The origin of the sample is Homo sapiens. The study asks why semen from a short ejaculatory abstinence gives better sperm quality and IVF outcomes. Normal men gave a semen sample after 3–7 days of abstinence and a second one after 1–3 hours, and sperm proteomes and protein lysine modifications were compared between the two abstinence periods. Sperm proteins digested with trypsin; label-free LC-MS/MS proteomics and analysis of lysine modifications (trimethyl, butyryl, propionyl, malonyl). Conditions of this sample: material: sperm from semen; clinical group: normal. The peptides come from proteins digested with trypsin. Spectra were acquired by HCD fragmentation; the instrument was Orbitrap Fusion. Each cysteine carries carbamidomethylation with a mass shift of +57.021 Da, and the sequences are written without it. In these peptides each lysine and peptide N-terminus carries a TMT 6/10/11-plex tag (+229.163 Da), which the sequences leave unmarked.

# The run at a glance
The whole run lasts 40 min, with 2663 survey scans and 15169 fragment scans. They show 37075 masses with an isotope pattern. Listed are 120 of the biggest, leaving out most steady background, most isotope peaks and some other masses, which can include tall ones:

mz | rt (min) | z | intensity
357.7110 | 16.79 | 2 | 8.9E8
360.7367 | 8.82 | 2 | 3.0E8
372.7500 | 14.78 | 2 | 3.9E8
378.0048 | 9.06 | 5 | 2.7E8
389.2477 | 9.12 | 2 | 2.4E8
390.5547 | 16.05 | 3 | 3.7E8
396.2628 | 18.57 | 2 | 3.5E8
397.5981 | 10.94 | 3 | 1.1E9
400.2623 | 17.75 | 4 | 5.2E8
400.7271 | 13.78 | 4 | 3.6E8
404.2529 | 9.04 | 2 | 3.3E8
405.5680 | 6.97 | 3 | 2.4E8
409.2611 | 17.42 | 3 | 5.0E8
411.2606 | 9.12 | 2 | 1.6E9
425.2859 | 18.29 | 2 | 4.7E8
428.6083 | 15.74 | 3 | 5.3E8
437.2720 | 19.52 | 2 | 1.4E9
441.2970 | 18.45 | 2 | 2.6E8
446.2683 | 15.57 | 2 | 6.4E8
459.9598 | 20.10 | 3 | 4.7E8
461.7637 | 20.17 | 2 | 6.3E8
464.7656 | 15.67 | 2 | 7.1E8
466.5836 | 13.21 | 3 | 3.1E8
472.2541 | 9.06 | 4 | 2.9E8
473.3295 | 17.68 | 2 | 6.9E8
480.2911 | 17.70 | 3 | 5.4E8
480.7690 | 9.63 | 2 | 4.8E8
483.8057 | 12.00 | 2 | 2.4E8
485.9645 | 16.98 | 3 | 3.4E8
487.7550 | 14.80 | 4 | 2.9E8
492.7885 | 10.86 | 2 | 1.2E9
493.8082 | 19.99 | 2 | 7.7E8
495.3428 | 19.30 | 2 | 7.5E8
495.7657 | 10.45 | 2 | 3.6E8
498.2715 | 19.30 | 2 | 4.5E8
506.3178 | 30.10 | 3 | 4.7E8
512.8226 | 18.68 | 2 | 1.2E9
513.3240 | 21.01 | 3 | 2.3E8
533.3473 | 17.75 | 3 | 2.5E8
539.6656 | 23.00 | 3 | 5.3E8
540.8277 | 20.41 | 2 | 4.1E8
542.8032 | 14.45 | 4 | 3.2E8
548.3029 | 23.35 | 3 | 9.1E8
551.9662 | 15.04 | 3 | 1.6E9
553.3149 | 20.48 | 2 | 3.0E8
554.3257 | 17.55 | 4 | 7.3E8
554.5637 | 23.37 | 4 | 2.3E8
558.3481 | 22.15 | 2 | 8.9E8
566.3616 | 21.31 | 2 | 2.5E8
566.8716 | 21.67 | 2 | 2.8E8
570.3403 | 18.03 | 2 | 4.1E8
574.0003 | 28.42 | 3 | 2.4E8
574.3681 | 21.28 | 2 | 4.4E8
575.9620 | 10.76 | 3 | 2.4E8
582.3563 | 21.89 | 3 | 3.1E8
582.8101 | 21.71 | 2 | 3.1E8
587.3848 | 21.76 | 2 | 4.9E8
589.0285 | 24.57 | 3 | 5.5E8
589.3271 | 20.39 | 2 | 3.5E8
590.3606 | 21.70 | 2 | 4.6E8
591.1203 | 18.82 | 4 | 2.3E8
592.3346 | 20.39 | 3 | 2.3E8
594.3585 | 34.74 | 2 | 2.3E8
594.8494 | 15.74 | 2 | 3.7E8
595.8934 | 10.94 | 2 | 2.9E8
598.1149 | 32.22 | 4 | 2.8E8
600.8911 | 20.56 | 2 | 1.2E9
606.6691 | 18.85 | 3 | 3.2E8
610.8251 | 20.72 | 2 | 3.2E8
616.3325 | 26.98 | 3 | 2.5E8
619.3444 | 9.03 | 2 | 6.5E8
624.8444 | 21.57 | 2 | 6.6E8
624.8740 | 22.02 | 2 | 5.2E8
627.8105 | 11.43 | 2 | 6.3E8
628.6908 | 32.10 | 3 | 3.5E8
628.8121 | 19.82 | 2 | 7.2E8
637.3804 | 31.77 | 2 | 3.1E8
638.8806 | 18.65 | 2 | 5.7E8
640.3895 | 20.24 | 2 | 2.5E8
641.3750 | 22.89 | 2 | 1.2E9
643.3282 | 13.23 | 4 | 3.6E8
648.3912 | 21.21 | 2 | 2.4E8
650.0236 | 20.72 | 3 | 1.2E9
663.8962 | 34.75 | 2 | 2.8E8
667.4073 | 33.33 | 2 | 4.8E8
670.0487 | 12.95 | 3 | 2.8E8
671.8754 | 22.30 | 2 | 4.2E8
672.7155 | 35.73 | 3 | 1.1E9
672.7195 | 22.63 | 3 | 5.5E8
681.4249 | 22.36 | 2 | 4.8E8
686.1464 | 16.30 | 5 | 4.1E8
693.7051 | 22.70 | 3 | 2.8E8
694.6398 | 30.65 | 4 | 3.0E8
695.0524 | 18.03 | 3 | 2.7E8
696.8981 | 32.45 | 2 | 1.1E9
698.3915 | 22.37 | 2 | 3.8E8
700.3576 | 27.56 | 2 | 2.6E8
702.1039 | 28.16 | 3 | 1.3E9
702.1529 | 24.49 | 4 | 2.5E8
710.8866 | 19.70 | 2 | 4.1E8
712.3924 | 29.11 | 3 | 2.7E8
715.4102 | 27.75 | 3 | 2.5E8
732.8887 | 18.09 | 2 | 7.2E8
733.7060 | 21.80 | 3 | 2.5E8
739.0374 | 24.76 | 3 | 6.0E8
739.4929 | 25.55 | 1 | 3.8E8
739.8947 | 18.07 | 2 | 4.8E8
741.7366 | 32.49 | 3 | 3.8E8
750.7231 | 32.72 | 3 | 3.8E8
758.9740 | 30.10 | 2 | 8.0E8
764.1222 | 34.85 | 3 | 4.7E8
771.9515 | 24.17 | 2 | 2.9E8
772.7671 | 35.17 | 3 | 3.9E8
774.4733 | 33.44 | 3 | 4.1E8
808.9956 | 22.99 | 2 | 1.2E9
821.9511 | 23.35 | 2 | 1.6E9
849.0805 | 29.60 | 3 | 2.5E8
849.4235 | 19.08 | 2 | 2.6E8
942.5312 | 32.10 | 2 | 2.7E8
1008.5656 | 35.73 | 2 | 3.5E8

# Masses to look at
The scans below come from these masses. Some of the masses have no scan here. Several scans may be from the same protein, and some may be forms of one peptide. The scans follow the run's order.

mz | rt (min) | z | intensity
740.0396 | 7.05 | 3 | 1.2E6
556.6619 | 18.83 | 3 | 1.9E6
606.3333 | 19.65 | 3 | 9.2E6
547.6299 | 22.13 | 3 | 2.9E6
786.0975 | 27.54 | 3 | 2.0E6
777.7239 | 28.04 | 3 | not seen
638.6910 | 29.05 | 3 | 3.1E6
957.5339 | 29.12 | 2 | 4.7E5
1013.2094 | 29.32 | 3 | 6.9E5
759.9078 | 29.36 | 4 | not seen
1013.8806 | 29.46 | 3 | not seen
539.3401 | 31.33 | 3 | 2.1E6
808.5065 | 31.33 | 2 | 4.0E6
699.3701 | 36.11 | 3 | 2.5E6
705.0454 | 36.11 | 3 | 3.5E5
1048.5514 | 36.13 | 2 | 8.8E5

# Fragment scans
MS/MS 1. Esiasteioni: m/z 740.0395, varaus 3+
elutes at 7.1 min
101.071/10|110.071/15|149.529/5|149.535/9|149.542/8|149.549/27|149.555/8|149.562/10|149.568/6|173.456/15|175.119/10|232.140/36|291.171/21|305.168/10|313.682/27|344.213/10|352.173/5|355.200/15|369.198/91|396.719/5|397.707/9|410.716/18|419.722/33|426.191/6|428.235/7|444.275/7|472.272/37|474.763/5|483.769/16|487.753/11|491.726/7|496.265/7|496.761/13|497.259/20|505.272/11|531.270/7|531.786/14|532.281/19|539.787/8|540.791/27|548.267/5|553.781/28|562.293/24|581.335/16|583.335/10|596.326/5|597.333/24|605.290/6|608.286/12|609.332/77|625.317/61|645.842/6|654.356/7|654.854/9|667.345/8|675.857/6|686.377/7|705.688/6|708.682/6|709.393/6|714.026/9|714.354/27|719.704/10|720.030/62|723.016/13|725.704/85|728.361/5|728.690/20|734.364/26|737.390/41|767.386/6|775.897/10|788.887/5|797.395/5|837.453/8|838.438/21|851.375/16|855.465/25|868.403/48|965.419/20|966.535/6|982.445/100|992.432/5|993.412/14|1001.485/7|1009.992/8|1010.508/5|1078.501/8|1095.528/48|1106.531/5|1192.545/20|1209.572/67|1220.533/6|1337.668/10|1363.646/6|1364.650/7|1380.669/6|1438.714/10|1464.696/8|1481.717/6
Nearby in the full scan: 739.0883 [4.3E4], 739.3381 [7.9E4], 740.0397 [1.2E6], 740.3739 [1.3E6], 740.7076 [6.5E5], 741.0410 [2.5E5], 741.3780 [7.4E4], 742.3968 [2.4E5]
Putative peptide: unassigned

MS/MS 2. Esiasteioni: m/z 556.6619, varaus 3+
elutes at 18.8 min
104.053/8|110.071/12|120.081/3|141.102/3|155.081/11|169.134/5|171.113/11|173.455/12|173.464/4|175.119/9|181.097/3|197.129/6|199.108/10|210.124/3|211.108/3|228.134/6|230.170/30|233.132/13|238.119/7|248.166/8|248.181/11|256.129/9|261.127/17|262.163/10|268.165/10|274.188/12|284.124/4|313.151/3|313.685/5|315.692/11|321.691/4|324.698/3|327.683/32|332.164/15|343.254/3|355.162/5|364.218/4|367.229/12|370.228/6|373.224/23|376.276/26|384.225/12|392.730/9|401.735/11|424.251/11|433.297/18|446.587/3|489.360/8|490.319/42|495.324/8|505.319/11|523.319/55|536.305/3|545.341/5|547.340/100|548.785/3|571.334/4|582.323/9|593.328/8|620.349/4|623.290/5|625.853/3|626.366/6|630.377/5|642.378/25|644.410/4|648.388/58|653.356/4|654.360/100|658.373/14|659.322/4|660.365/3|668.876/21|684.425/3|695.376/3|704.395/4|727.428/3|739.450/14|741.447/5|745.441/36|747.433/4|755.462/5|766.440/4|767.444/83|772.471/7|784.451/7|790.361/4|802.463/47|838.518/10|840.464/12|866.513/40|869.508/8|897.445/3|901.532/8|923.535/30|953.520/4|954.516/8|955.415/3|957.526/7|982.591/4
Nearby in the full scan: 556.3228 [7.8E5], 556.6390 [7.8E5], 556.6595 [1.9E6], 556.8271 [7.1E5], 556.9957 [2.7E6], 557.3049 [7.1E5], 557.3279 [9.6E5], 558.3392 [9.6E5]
Putative peptide: HGVMLVGPTGGGK
Confidence in the match: 99%
Competing matches: none close
From: Dynein axonemal heavy chain 6 (DNAH6, Q9C0G6)
Assigned peaks:
376.276 → y1
433.297 → y2
490.319 → y3
547.340 → y4
648.388 → y5
324.698 → y5++
745.441 → y6
373.224 → y6++
802.463 → y7
401.735 → y7++
901.532 → y8
367.229 → b1
424.251 → b2
523.319 → b3
262.163 → b3++
654.360 → b4
327.683 → b4++
767.444 → b5
384.225 → b5++
866.513 → b6
923.535 → b7
630.377 → y5-H2O
315.692 → y5-H2O++
727.428 → y6-H2O
364.218 → y6-H2O++
784.451 → y7-H2O
392.730 → y7-H2O++
642.378 → y12-H2O++
495.324 → a3
626.366 → a4
739.450 → a5
838.518 → a6
155.081 → int GP
171.113 → int PT-CO
181.097 → int PT-H2O
199.108 → int PT
238.119 → int GPT-H2O
256.129 → int GPT
313.151 → int GPTG
104.053 → imm. M
110.071 → imm. H
230.170 → whole tag

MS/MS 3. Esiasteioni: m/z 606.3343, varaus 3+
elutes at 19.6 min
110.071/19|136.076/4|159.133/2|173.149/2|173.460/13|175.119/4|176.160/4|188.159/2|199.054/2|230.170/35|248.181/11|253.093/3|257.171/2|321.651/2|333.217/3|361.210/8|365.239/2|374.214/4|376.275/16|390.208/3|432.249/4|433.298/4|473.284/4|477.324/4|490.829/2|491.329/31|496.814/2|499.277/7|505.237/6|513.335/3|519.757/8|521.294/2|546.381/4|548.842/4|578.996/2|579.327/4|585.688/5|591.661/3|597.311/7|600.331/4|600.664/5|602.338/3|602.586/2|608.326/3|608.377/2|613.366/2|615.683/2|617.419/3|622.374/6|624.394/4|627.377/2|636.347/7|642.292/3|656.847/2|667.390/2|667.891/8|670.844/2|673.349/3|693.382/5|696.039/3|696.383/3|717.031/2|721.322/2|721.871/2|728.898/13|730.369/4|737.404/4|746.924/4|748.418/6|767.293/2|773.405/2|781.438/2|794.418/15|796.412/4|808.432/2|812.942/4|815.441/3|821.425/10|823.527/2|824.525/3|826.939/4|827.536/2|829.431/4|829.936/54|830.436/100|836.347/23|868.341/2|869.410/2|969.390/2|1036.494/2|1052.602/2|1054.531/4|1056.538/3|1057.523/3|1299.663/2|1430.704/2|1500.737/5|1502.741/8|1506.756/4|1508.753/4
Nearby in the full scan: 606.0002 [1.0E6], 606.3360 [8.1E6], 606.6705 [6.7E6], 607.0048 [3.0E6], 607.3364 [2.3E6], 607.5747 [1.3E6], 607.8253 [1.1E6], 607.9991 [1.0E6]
Putative peptide: MACEDKFTK
Confidence in the match: 99%
Competing matches: none close
From: Aldehyde oxidase (AOX1, Q06278)
Assigned peaks:
376.275 → y1
477.324 → y2
624.394 → y3
491.329 → y4++
548.842 → y5++
613.366 → y6++
693.382 → y7++
728.898 → y8++
361.210 → b1
432.249 → b2
721.322 → b4
836.347 → b5
597.311 → b6++
670.844 → b7++
333.217 → a1
600.331 → precursor-H2O+++
600.664 → precursor-NH3+++
602.338 → int EDK
230.170 → whole tag

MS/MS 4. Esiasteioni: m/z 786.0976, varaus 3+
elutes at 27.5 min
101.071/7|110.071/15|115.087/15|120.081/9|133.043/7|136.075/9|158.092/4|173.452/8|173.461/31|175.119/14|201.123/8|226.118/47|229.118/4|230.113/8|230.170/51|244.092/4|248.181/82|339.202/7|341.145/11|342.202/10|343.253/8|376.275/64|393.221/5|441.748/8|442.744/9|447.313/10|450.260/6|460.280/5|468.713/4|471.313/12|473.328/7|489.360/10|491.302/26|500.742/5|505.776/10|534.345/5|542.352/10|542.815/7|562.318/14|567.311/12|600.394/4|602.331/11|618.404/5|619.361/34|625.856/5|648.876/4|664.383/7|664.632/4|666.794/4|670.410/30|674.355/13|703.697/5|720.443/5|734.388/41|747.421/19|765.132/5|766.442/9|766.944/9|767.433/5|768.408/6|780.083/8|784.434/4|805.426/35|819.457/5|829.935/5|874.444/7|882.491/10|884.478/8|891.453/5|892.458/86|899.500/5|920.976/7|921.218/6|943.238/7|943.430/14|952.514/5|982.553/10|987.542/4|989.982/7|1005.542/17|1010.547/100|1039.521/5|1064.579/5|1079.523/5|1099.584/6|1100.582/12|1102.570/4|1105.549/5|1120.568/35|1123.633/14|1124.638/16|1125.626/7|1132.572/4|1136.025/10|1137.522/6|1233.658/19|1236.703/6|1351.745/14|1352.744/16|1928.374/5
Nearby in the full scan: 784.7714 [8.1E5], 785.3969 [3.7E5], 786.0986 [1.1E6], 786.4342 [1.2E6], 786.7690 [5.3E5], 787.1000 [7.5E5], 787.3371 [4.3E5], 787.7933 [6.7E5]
Putative peptide: LQAQDPQILDISADQDK
Confidence in the match: 99%
Competing matches: none close
From: Dynein axonemal heavy chain 6 (DNAH6, Q9C0G6)
Assigned peaks:
376.275 → y1
491.302 → y2
619.361 → y3
734.388 → y4
805.426 → y5
892.458 → y6
1005.542 → y7
1120.568 → y8
1233.658 → y9
343.253 → b1
471.313 → b2
542.352 → b3
670.410 → b4
882.491 → b6
1010.547 → b7
1123.633 → b8
1351.745 → b10
602.331 → y3-NH3
874.444 → y6-H2O
767.433 → b5-H2O
768.408 → b5-NH3
982.553 → a7
201.123 → int IS
226.118 → int PQ
229.118 → int LD
244.092 → int QD
339.202 → int PQI
341.145 → int QDP
342.202 → int ILD
567.311 → int PQILD
101.071 → imm. Q
230.170 → whole tag
1124.638 → b8 M+1
1352.744 → b10 M+1

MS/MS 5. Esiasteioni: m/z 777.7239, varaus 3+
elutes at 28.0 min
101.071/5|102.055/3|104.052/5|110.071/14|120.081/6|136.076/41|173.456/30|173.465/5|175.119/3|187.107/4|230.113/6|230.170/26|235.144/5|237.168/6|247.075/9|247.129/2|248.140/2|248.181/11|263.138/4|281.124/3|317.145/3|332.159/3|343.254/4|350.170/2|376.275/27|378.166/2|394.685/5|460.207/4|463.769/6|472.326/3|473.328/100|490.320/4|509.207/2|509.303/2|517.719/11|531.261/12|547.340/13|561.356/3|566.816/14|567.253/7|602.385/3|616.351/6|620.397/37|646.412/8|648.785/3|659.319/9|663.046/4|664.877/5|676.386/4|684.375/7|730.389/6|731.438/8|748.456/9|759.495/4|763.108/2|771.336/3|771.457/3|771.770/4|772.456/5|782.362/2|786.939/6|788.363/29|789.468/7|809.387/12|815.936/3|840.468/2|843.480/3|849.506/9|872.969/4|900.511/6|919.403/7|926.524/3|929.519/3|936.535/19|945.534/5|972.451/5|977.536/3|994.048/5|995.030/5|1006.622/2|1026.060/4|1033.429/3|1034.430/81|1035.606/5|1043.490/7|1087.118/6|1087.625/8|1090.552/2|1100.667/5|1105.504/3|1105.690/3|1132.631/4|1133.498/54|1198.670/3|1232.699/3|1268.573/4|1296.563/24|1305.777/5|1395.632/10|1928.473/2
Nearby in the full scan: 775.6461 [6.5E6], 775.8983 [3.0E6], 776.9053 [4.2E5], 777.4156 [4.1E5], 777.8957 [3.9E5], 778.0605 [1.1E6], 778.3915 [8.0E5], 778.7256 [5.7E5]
Putative peptide: GEDQEMDVYVSTQFPK
Confidence in the match: 99%
Competing matches: none close
From: Aldehyde oxidase (AOX1, Q06278)
Assigned peaks:
376.275 → y1
473.328 → y2
237.168 → y2++
620.397 → y3
748.456 → y4
849.506 → y5
936.535 → y6
1035.606 → y7
1198.670 → y8
531.261 → b3
659.319 → b4
788.363 → b5
919.403 → b6
1034.430 → b7
1133.498 → b8
1296.563 → b9
1395.632 → b10
602.385 → y3-H2O
509.303 → y7-H2O++
771.336 → b5-NH3
1105.504 → a8
1268.573 → a9
187.107 → int VS
230.113 → int TQ
235.144 → int VY-CO
247.075 → int MD
263.138 → int VY
317.145 → int STQ
332.159 → int YVS-H2O
350.170 → int YVS
378.166 → int DVY
509.207 → int MDVY
101.071 → imm. Q
102.055 → imm. E
104.052 → imm. M
120.081 → imm. F
136.076 → imm. Y
230.170 → whole tag
Another precursor seems to contribute: VKDTDDVPMILVGNK/3 at m/z 777.79, with y2 490.320, y3 547.340, y4 646.412, y5 759.495, y8 1100.667, b6 1132.631

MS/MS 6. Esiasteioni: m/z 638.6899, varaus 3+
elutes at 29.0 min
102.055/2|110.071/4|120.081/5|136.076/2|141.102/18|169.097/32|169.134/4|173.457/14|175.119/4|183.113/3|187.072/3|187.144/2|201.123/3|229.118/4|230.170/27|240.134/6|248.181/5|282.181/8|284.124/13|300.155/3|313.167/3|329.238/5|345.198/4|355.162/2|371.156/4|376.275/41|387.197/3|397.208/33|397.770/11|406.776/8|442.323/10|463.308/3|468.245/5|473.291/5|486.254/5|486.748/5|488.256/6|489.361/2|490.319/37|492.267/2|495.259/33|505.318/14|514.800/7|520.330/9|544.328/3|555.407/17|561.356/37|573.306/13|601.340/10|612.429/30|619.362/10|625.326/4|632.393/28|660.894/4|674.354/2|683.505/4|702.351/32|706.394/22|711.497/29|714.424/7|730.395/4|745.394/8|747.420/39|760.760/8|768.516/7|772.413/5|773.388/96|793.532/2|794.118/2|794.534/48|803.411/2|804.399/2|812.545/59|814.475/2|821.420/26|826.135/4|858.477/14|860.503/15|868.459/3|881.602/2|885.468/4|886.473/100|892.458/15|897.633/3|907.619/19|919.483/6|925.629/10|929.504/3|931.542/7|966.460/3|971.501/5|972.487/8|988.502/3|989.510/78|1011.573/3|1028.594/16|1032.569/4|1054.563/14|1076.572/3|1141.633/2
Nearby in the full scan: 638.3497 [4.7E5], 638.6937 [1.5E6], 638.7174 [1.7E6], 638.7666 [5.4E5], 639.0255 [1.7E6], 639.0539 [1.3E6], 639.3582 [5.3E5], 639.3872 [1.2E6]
Putative peptide: DLDEALPALDAANK
Confidence in the match: 99%
Competing matches: none close
From: Dynein axonemal heavy chain 6 (DNAH6, Q9C0G6)
Assigned peaks:
376.275 → y1
490.319 → y2
561.356 → y3
632.393 → y4
747.420 → y5
860.503 → y6
931.542 → y7
1028.594 → y8
514.800 → y8++
345.198 → b1
573.306 → b3
702.351 → b4
773.388 → b5
886.473 → b6
1054.563 → b8
473.291 → y2-NH3
544.328 → y3-NH3
730.395 → y5-NH3
1011.573 → y8-NH3
868.459 → b6-H2O
674.354 → a4
745.394 → a5
858.477 → a6
282.181 → int ALP
300.155 → int ALD
397.208 → int PALD
468.245 → int PALDA
102.055 → imm. E
230.170 → whole tag
Another precursor seems to contribute: VILGVTIPADSNEK/3 at m/z 638.72, with b2 442.323, y2 505.318, b3 555.407, b4 612.429, y3 619.362, y4 706.394, b5 711.497, b6 812.545, y5 821.420, y6 892.458, b7 925.629, y7 989.510

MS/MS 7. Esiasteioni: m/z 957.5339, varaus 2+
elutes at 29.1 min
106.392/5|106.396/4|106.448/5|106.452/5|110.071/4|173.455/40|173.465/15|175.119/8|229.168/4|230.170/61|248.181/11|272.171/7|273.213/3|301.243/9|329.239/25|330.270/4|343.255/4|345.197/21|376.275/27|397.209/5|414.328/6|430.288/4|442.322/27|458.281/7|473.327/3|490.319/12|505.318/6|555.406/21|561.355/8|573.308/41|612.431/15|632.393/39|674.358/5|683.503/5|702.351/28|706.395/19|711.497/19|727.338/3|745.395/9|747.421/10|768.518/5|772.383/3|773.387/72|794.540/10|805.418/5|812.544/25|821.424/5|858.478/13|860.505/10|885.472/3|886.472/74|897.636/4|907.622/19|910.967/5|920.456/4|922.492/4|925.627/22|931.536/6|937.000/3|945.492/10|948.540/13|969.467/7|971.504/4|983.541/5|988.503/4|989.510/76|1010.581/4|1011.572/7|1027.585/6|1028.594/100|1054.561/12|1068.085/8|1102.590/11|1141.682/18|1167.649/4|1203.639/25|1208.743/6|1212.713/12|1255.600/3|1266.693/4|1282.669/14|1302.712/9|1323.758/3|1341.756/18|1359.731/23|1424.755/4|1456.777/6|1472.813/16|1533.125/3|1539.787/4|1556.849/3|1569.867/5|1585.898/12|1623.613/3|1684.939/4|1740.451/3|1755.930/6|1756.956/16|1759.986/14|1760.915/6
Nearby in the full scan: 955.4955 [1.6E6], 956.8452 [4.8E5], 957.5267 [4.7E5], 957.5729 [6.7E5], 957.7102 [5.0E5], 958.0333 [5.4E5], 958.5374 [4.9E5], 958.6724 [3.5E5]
The same neutral mass as scan 6, at another charge and at about the same time. The peaks in common include that scan's y1, y2, y3, y4, y5, y6, y7 and y8.
Putative peptide: DLDEALPALDAANK
Confidence in the match: 99%
Competing matches: none close
From: Dynein axonemal heavy chain 6 (DNAH6, Q9C0G6)
Assigned peaks:
376.275 → y1
490.319 → y2
561.355 → y3
632.393 → y4
747.421 → y5
860.505 → y6
931.536 → y7
1028.594 → y8
1141.682 → y9
1212.713 → y10
1341.756 → y11
1456.777 → y12
1569.867 → y13
345.197 → b1
458.281 → b2
573.308 → b3
702.351 → b4
773.387 → b5
886.472 → b6
1054.561 → b8
1167.649 → b9
1282.669 → b10
1424.755 → b12
1010.581 → y8-H2O
1011.572 → y8-NH3
1323.758 → y11-H2O
430.288 → a2
674.358 → a4
745.395 → a5
858.478 → a6
397.209 → int PALD
230.170 → whole tag

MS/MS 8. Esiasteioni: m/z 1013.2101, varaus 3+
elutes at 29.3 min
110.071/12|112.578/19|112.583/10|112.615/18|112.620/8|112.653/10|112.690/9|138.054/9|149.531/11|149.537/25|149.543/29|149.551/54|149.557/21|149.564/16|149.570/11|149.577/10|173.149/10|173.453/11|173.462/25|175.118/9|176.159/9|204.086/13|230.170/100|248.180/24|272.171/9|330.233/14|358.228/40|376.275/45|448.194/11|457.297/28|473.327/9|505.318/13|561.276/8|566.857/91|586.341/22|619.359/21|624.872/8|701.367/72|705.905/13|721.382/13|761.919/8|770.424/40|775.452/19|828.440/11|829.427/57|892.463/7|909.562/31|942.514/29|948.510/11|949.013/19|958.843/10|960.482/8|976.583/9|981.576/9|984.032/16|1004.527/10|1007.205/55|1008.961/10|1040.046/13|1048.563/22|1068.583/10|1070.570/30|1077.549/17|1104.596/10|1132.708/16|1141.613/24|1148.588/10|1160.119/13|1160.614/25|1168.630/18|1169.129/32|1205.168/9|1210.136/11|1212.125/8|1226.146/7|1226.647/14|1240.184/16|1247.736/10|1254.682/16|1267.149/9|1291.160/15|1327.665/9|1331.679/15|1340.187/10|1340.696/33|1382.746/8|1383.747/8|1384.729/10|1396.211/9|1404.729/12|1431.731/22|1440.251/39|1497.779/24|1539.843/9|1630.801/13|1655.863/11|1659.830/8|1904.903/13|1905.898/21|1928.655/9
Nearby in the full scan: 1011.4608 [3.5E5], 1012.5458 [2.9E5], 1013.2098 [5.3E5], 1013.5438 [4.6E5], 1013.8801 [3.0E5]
Putative peptide: QVEDQIQALQDEYDKGVNEK selected as M+1
Confidence in the match: 99%
Competing matches: none close
From: Dynein axonemal heavy chain 6 (DNAH6, Q9C0G6)
Assigned peaks:
376.275 → y1
505.318 → y2
619.359 → y3
775.452 → y5
1132.708 → y6
566.857 → y6++
1247.736 → y7
705.905 → y8++
1539.843 → y9
770.424 → y9++
948.510 → y12++
984.032 → y13++
1104.596 → y15++
1168.630 → y16++
1226.146 → y17++
1340.187 → y19++
358.228 → b1
457.297 → b2
586.341 → b3
701.367 → b4
829.427 → b5
942.514 → b6
1070.570 → b7
1141.613 → b8
1254.682 → b9
1382.746 → b10
1497.779 → b11
1904.903 → b14
761.919 → y9-NH3++
1331.679 → y19-NH3++
330.233 → a1
1007.205 → precursor-NH3+++
230.170 → whole tag
949.013 → y12++ M+1
1169.129 → y16++ M+1
1226.647 → y17++ M+1
1340.696 → y19++ M+1
1383.747 → b10 M+1
1905.898 → b14 M+1

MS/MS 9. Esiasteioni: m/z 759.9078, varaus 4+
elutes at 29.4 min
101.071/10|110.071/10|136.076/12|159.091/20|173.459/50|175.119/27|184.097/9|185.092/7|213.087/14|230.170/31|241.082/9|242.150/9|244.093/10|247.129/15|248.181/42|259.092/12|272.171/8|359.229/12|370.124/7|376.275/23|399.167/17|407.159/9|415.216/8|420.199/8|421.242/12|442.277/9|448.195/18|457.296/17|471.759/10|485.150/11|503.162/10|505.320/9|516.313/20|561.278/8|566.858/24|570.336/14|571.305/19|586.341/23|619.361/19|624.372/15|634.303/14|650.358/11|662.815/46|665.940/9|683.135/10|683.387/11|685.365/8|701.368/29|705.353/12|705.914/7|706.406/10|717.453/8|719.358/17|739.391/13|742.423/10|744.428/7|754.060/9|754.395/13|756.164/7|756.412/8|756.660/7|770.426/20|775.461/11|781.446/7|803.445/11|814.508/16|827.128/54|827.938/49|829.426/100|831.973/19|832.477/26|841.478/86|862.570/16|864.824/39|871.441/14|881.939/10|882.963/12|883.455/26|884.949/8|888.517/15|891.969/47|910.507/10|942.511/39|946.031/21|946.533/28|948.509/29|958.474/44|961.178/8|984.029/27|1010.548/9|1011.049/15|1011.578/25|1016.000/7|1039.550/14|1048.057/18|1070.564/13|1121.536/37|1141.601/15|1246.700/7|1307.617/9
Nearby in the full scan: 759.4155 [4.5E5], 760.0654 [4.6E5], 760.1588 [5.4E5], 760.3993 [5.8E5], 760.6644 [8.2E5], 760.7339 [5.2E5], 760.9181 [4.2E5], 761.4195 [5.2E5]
Putative peptide: QVEDQIQALQDEYDKGVNEK
Confidence in the match: 99%
Competing matches: none close
From: Dynein axonemal heavy chain 6 (DNAH6, Q9C0G6)
Assigned peaks:
376.275 → y1
505.320 → y2
619.361 → y3
566.858 → y6++
624.372 → y7++
770.426 → y9++
827.938 → y10++
891.969 → y11++
948.509 → y12++
984.029 → y13++
1048.057 → y14++
457.296 → b2
586.341 → b3
701.368 → b4
829.426 → b5
942.511 → b6
1070.564 → b7
1141.601 → b8
882.963 → y11-H2O++
883.455 → y11-NH3++
1039.550 → y14-NH3++
101.071 → imm. Q
136.076 → imm. Y
230.170 → whole tag

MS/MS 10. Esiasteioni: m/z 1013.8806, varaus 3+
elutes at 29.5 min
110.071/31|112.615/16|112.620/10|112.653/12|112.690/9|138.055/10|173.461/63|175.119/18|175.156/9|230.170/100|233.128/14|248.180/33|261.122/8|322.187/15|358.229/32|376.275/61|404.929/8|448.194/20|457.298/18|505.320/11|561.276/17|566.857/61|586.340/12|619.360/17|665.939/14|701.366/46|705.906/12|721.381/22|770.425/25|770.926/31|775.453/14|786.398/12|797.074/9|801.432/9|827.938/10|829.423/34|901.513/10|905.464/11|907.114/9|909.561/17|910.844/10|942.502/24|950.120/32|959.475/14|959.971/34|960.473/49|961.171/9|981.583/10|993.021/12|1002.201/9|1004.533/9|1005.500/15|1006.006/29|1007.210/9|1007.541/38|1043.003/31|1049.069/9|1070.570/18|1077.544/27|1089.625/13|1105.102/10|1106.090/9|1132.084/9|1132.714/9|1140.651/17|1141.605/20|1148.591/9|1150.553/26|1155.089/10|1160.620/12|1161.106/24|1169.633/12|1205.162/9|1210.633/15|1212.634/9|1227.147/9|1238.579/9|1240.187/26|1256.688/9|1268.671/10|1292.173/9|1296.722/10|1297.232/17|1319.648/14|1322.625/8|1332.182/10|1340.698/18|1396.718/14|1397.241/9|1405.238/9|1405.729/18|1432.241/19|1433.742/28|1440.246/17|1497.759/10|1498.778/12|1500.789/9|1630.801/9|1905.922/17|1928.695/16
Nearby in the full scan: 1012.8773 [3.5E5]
Putative peptide: QVEDQIQALQDEYDKGVNEK selected as M+3
Confidence in the match: 95%
Competing matches: none close
From: Dynein axonemal heavy chain 6 (DNAH6, Q9C0G6)
Assigned peaks:
376.275 → y1
505.320 → y2
619.360 → y3
775.453 → y5
1132.714 → y6
566.857 → y6++
705.906 → y8++
770.425 → y9++
827.938 → y10++
358.229 → b1
457.298 → b2
586.340 → b3
701.366 → b4
829.423 → b5
942.502 → b6
1070.570 → b7
1141.605 → b8
1497.759 → b11
801.432 → a5
1007.210 → precursor-NH3+++
230.170 → whole tag
770.926 → y9++ M+1
1007.541 → precursor-NH3+++ M+1

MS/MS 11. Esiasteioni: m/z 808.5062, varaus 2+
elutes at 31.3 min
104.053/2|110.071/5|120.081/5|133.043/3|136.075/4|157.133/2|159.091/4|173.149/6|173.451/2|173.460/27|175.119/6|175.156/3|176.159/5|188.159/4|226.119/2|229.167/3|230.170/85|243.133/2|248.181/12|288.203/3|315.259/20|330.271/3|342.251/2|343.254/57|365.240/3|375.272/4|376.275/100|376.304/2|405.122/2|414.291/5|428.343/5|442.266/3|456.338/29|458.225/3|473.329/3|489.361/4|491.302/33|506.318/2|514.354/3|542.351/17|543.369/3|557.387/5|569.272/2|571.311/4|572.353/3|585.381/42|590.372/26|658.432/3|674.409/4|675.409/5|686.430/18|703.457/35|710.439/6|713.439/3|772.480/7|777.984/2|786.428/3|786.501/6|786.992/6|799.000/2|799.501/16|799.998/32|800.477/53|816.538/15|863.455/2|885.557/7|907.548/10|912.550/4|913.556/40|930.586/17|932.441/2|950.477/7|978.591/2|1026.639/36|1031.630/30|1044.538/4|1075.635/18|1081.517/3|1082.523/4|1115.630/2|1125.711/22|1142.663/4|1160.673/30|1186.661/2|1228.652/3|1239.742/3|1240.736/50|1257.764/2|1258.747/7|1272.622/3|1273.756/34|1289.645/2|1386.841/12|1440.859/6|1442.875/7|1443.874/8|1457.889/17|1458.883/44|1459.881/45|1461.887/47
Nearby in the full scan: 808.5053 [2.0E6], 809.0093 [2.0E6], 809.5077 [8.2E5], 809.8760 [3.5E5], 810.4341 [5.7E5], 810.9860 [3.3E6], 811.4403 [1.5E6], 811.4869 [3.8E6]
Putative peptide: LLETNILVDK
Confidence in the match: 99%
Competing matches: none close
From: Dynein axonemal heavy chain 6 (DNAH6, Q9C0G6)
Assigned peaks:
376.275 → y1
491.302 → y2
590.372 → y3
703.457 → y4
816.538 → y5
930.586 → y6
1031.630 → y7
1160.673 → y8
1273.756 → y9
343.254 → b1
456.338 → b2
585.381 → b3
686.430 → b4
800.477 → b5
913.556 → b6
1026.639 → b7
1125.711 → b8
1240.736 → b9
1142.663 → y8-H2O
315.259 → a1
428.343 → a2
557.387 → a3
658.432 → a4
772.480 → a5
885.557 → a6
799.501 → precursor-H2O++
799.998 → precursor-NH3++
243.133 → int LE
442.266 → int TNIL
458.225 → int LETN
230.170 → whole tag

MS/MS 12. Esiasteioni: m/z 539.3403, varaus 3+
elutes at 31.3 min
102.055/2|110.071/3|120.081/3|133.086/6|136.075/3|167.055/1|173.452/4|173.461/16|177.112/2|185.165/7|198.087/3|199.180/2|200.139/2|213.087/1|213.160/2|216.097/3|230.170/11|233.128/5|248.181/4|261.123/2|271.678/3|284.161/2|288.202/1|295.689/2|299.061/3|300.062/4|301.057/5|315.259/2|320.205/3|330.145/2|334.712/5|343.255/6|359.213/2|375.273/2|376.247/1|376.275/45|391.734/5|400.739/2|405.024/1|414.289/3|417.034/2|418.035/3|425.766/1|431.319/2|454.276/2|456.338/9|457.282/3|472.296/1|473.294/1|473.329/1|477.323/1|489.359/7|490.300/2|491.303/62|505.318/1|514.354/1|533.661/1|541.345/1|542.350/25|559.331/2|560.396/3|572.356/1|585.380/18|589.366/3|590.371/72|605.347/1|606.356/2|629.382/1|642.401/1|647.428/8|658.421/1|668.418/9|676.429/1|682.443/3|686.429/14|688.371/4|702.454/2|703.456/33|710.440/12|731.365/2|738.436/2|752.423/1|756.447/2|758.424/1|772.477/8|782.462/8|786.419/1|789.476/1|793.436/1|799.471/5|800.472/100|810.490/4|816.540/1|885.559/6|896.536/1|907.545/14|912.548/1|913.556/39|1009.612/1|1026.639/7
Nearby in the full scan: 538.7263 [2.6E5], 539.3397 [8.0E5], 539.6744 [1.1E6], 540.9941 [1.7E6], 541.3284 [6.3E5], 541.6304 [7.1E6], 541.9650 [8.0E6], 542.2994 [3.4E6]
The same neutral mass as scan 11, in a different charge state and at about the same time. Recurring here: scan 11's b5, b6, b7, y1, y2, y3, y4 and y5.
Putative peptide: LLETNILVDK
Confidence in the match: 99%
Competing matches: none close
From: Dynein axonemal heavy chain 6 (DNAH6, Q9C0G6)
Assigned peaks:
376.275 → y1
491.303 → y2
590.371 → y3
295.689 → y3++
703.456 → y4
816.540 → y5
343.255 → b1
456.338 → b2
585.380 → b3
686.429 → b4
800.472 → b5
913.556 → b6
1026.639 → b7
473.294 → y2-H2O
572.356 → y3-H2O
457.282 → y6-NH3++
668.418 → b4-H2O
782.462 → b5-H2O
896.536 → b6-NH3
1009.612 → b7-NH3
315.259 → a1
772.477 → a5
885.559 → a6
533.661 → precursor-NH3+++
185.165 → int LV-CO
198.087 → int TN-H2O
213.160 → int LV
216.097 → int TN
102.055 → imm. E
230.170 → whole tag

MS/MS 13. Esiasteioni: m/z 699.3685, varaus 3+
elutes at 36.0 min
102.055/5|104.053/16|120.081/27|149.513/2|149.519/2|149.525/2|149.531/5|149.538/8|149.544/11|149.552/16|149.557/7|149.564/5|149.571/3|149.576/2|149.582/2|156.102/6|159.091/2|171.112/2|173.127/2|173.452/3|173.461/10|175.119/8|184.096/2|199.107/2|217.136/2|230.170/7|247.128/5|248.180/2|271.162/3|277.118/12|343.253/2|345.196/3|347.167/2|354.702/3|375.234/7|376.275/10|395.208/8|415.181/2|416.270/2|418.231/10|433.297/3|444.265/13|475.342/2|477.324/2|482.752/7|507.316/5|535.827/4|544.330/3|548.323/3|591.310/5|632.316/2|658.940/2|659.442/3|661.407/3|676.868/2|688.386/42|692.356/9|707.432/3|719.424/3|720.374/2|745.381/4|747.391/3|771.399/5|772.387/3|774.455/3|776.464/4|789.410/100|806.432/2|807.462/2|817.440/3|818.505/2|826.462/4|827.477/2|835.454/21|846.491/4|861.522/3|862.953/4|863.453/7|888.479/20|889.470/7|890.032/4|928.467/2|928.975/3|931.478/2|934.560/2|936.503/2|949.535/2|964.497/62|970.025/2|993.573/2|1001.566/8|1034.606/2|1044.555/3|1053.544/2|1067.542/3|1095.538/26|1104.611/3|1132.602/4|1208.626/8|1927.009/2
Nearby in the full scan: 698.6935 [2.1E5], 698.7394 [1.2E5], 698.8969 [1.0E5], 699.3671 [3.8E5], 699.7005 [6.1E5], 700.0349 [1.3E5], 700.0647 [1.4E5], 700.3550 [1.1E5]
Putative peptide: DVPFFEMLVPTTDTVR
Confidence in the match: 99%
Competing matches: none close
From: Dynein axonemal heavy chain 6 (DNAH6, Q9C0G6)
Assigned peaks:
175.119 → y1
375.234 → y3
591.310 → y5
692.356 → y6
789.410 → y7
395.208 → y7++
888.479 → y8
1001.566 → y9
1132.602 → y10
345.196 → b1
444.265 → b2
688.386 → b4
835.454 → b5
964.497 → b6
1095.538 → b7
1208.626 → b8
771.399 → y7-H2O
772.387 → y7-NH3
817.440 → b5-H2O
416.270 → a2
807.462 → a5
936.503 → a6
1067.542 → a7
171.112 → int PT-CO
199.107 → int PT
277.118 → int FE
415.181 → int PTTD
102.055 → imm. E
104.053 → imm. M
120.081 → imm. F
230.170 → whole tag

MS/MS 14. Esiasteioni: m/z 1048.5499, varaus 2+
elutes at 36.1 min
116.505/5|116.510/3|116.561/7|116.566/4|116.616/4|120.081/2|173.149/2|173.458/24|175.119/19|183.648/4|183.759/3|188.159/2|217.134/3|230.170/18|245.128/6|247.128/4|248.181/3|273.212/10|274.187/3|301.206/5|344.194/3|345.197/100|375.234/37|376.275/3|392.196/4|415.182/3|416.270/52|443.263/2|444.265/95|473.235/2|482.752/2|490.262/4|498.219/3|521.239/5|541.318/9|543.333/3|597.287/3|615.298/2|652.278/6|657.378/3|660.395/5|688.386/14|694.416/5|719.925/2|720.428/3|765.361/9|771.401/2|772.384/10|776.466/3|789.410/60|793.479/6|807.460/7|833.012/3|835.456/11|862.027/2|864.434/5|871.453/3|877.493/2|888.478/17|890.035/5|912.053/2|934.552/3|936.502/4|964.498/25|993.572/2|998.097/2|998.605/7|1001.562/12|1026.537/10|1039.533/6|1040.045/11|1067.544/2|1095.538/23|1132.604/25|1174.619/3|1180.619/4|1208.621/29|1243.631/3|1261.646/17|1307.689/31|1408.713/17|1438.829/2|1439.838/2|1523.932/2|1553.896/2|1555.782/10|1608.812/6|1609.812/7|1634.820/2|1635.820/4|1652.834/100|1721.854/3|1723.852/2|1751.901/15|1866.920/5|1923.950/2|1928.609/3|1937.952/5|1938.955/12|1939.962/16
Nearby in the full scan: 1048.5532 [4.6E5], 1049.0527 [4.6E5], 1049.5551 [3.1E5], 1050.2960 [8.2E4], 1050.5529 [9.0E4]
The same neutral mass as scan 13, at another charge and at about the same time. Recurring here: scan 13's b7, b8, y1, y3, y7, y8, y9 and y10.
Putative peptide: DVPFFEMLVPTTDTVR
Confidence in the match: 99%
Competing matches: none close
From: Dynein axonemal heavy chain 6 (DNAH6, Q9C0G6)
Assigned peaks:
175.119 → y1
274.187 → y2
375.234 → y3
490.262 → y4
789.410 → y7
888.478 → y8
1001.562 → y9
1132.604 → y10
1261.646 → y11
1408.713 → y12
1555.782 → y13
1652.834 → y14
1751.901 → y15
345.197 → b1
444.265 → b2
541.318 → b3
688.386 → b4
835.456 → b5
964.498 → b6
1095.538 → b7
1208.621 → b8
1307.689 → b9
1721.854 → b13
473.235 → y4-NH3
771.401 → y7-H2O
772.384 → y7-NH3
871.453 → y8-NH3
1243.631 → y11-H2O
1634.820 → y14-H2O
1635.820 → y14-NH3
416.270 → a2
660.395 → a4
807.460 → a5
936.502 → a6
1067.544 → a7
1180.619 → a8
1040.045 → precursor-NH3++
217.134 → int PF-CO
245.128 → int PF
344.194 → int VPF
392.196 → int PFF
415.182 → int PTTD
521.239 → int PFFE
615.298 → int PTTDTV
652.278 → int PFFEM
765.361 → int PFFEML
120.081 → imm. F
230.170 → whole tag

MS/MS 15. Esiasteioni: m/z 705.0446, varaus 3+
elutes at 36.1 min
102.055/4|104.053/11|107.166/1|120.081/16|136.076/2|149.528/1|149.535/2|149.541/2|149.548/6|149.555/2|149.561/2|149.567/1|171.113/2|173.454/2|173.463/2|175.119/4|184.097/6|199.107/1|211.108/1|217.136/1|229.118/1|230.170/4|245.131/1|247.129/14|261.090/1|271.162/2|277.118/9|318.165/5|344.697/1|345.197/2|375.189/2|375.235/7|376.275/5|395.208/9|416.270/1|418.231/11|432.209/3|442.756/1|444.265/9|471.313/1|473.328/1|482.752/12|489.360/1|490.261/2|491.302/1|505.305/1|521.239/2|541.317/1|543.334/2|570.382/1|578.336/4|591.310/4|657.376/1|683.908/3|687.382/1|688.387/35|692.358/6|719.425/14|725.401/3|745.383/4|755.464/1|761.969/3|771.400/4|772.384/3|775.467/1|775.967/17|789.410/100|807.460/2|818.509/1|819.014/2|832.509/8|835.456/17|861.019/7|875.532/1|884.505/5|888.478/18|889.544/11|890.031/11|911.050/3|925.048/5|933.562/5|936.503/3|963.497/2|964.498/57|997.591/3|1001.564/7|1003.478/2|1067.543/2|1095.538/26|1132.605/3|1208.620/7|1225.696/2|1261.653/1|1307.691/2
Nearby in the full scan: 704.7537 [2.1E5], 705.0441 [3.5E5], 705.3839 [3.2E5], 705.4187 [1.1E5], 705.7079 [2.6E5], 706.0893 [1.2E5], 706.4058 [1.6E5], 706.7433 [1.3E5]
Putative peptide: DVPFFEM(ox)LVPTTDTVR selected as M+1
Confidence in the match: 90%
Competing matches: none close
From: Dynein axonemal heavy chain 6 (DNAH6, Q9C0G6)
Assigned peaks:
175.119 → y1
375.235 → y3
490.261 → y4
591.310 → y5
692.358 → y6
789.410 → y7
395.208 → y7++
888.478 → y8
1001.564 → y9
345.197 → b1
444.265 → b2
541.317 → b3
688.387 → b4
835.456 → b5
964.498 → b6
771.400 → y7-H2O
772.384 → y7-NH3
416.270 → a2
807.460 → a5
936.503 → a6
171.113 → int PT-CO
199.107 → int PT
245.131 → int PF
277.118 → int FE
521.239 → int PFFE
102.055 → imm. E
104.053 → imm. M
120.081 → imm. F
230.170 → whole tag

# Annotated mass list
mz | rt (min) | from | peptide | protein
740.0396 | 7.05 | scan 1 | no label | -
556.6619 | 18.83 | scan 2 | HGVMLVGPTGGGK | DNAH6
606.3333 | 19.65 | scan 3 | MACEDKFTK | AOX1
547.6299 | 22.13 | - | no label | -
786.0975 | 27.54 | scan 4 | LQAQDPQILDISADQDK | DNAH6
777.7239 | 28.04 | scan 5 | GEDQEMDVYVSTQFPK | AOX1
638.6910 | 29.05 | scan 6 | DLDEALPALDAANK | DNAH6
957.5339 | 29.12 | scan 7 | DLDEALPALDAANK | DNAH6
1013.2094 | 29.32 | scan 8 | QVEDQIQALQDEYDKGVNEK selected as M+1 | DNAH6
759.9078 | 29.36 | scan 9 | QVEDQIQALQDEYDKGVNEK | DNAH6
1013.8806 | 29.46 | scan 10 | QVEDQIQALQDEYDKGVNEK selected as M+3 | DNAH6
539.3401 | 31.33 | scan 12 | LLETNILVDK | DNAH6
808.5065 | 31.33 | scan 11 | LLETNILVDK | DNAH6
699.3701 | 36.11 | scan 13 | DVPFFEMLVPTTDTVR | DNAH6
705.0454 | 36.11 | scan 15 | DVPFFEM(ox)LVPTTDTVR selected as M+1 | DNAH6
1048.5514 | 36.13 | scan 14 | DVPFFEMLVPTTDTVR | DNAH6

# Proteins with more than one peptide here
- Scans 2, 4, 6, 7, 8, 9, 10, 11, 12, 13, 14 and 15: 6 peptides of Dynein axonemal heavy chain 6 (DNAH6, Q9C0G6). These scans cover residues 824-840, 1747-1759, 2062-2077, 2699-2708, 2772-2785 and 2928-2947 of its 4158 residues.
- Scans 3 and 5: 2 peptides of Aldehyde oxidase (AOX1, Q06278). These scans cover residues 764-779 and 1313-1321 of its 1338 residues.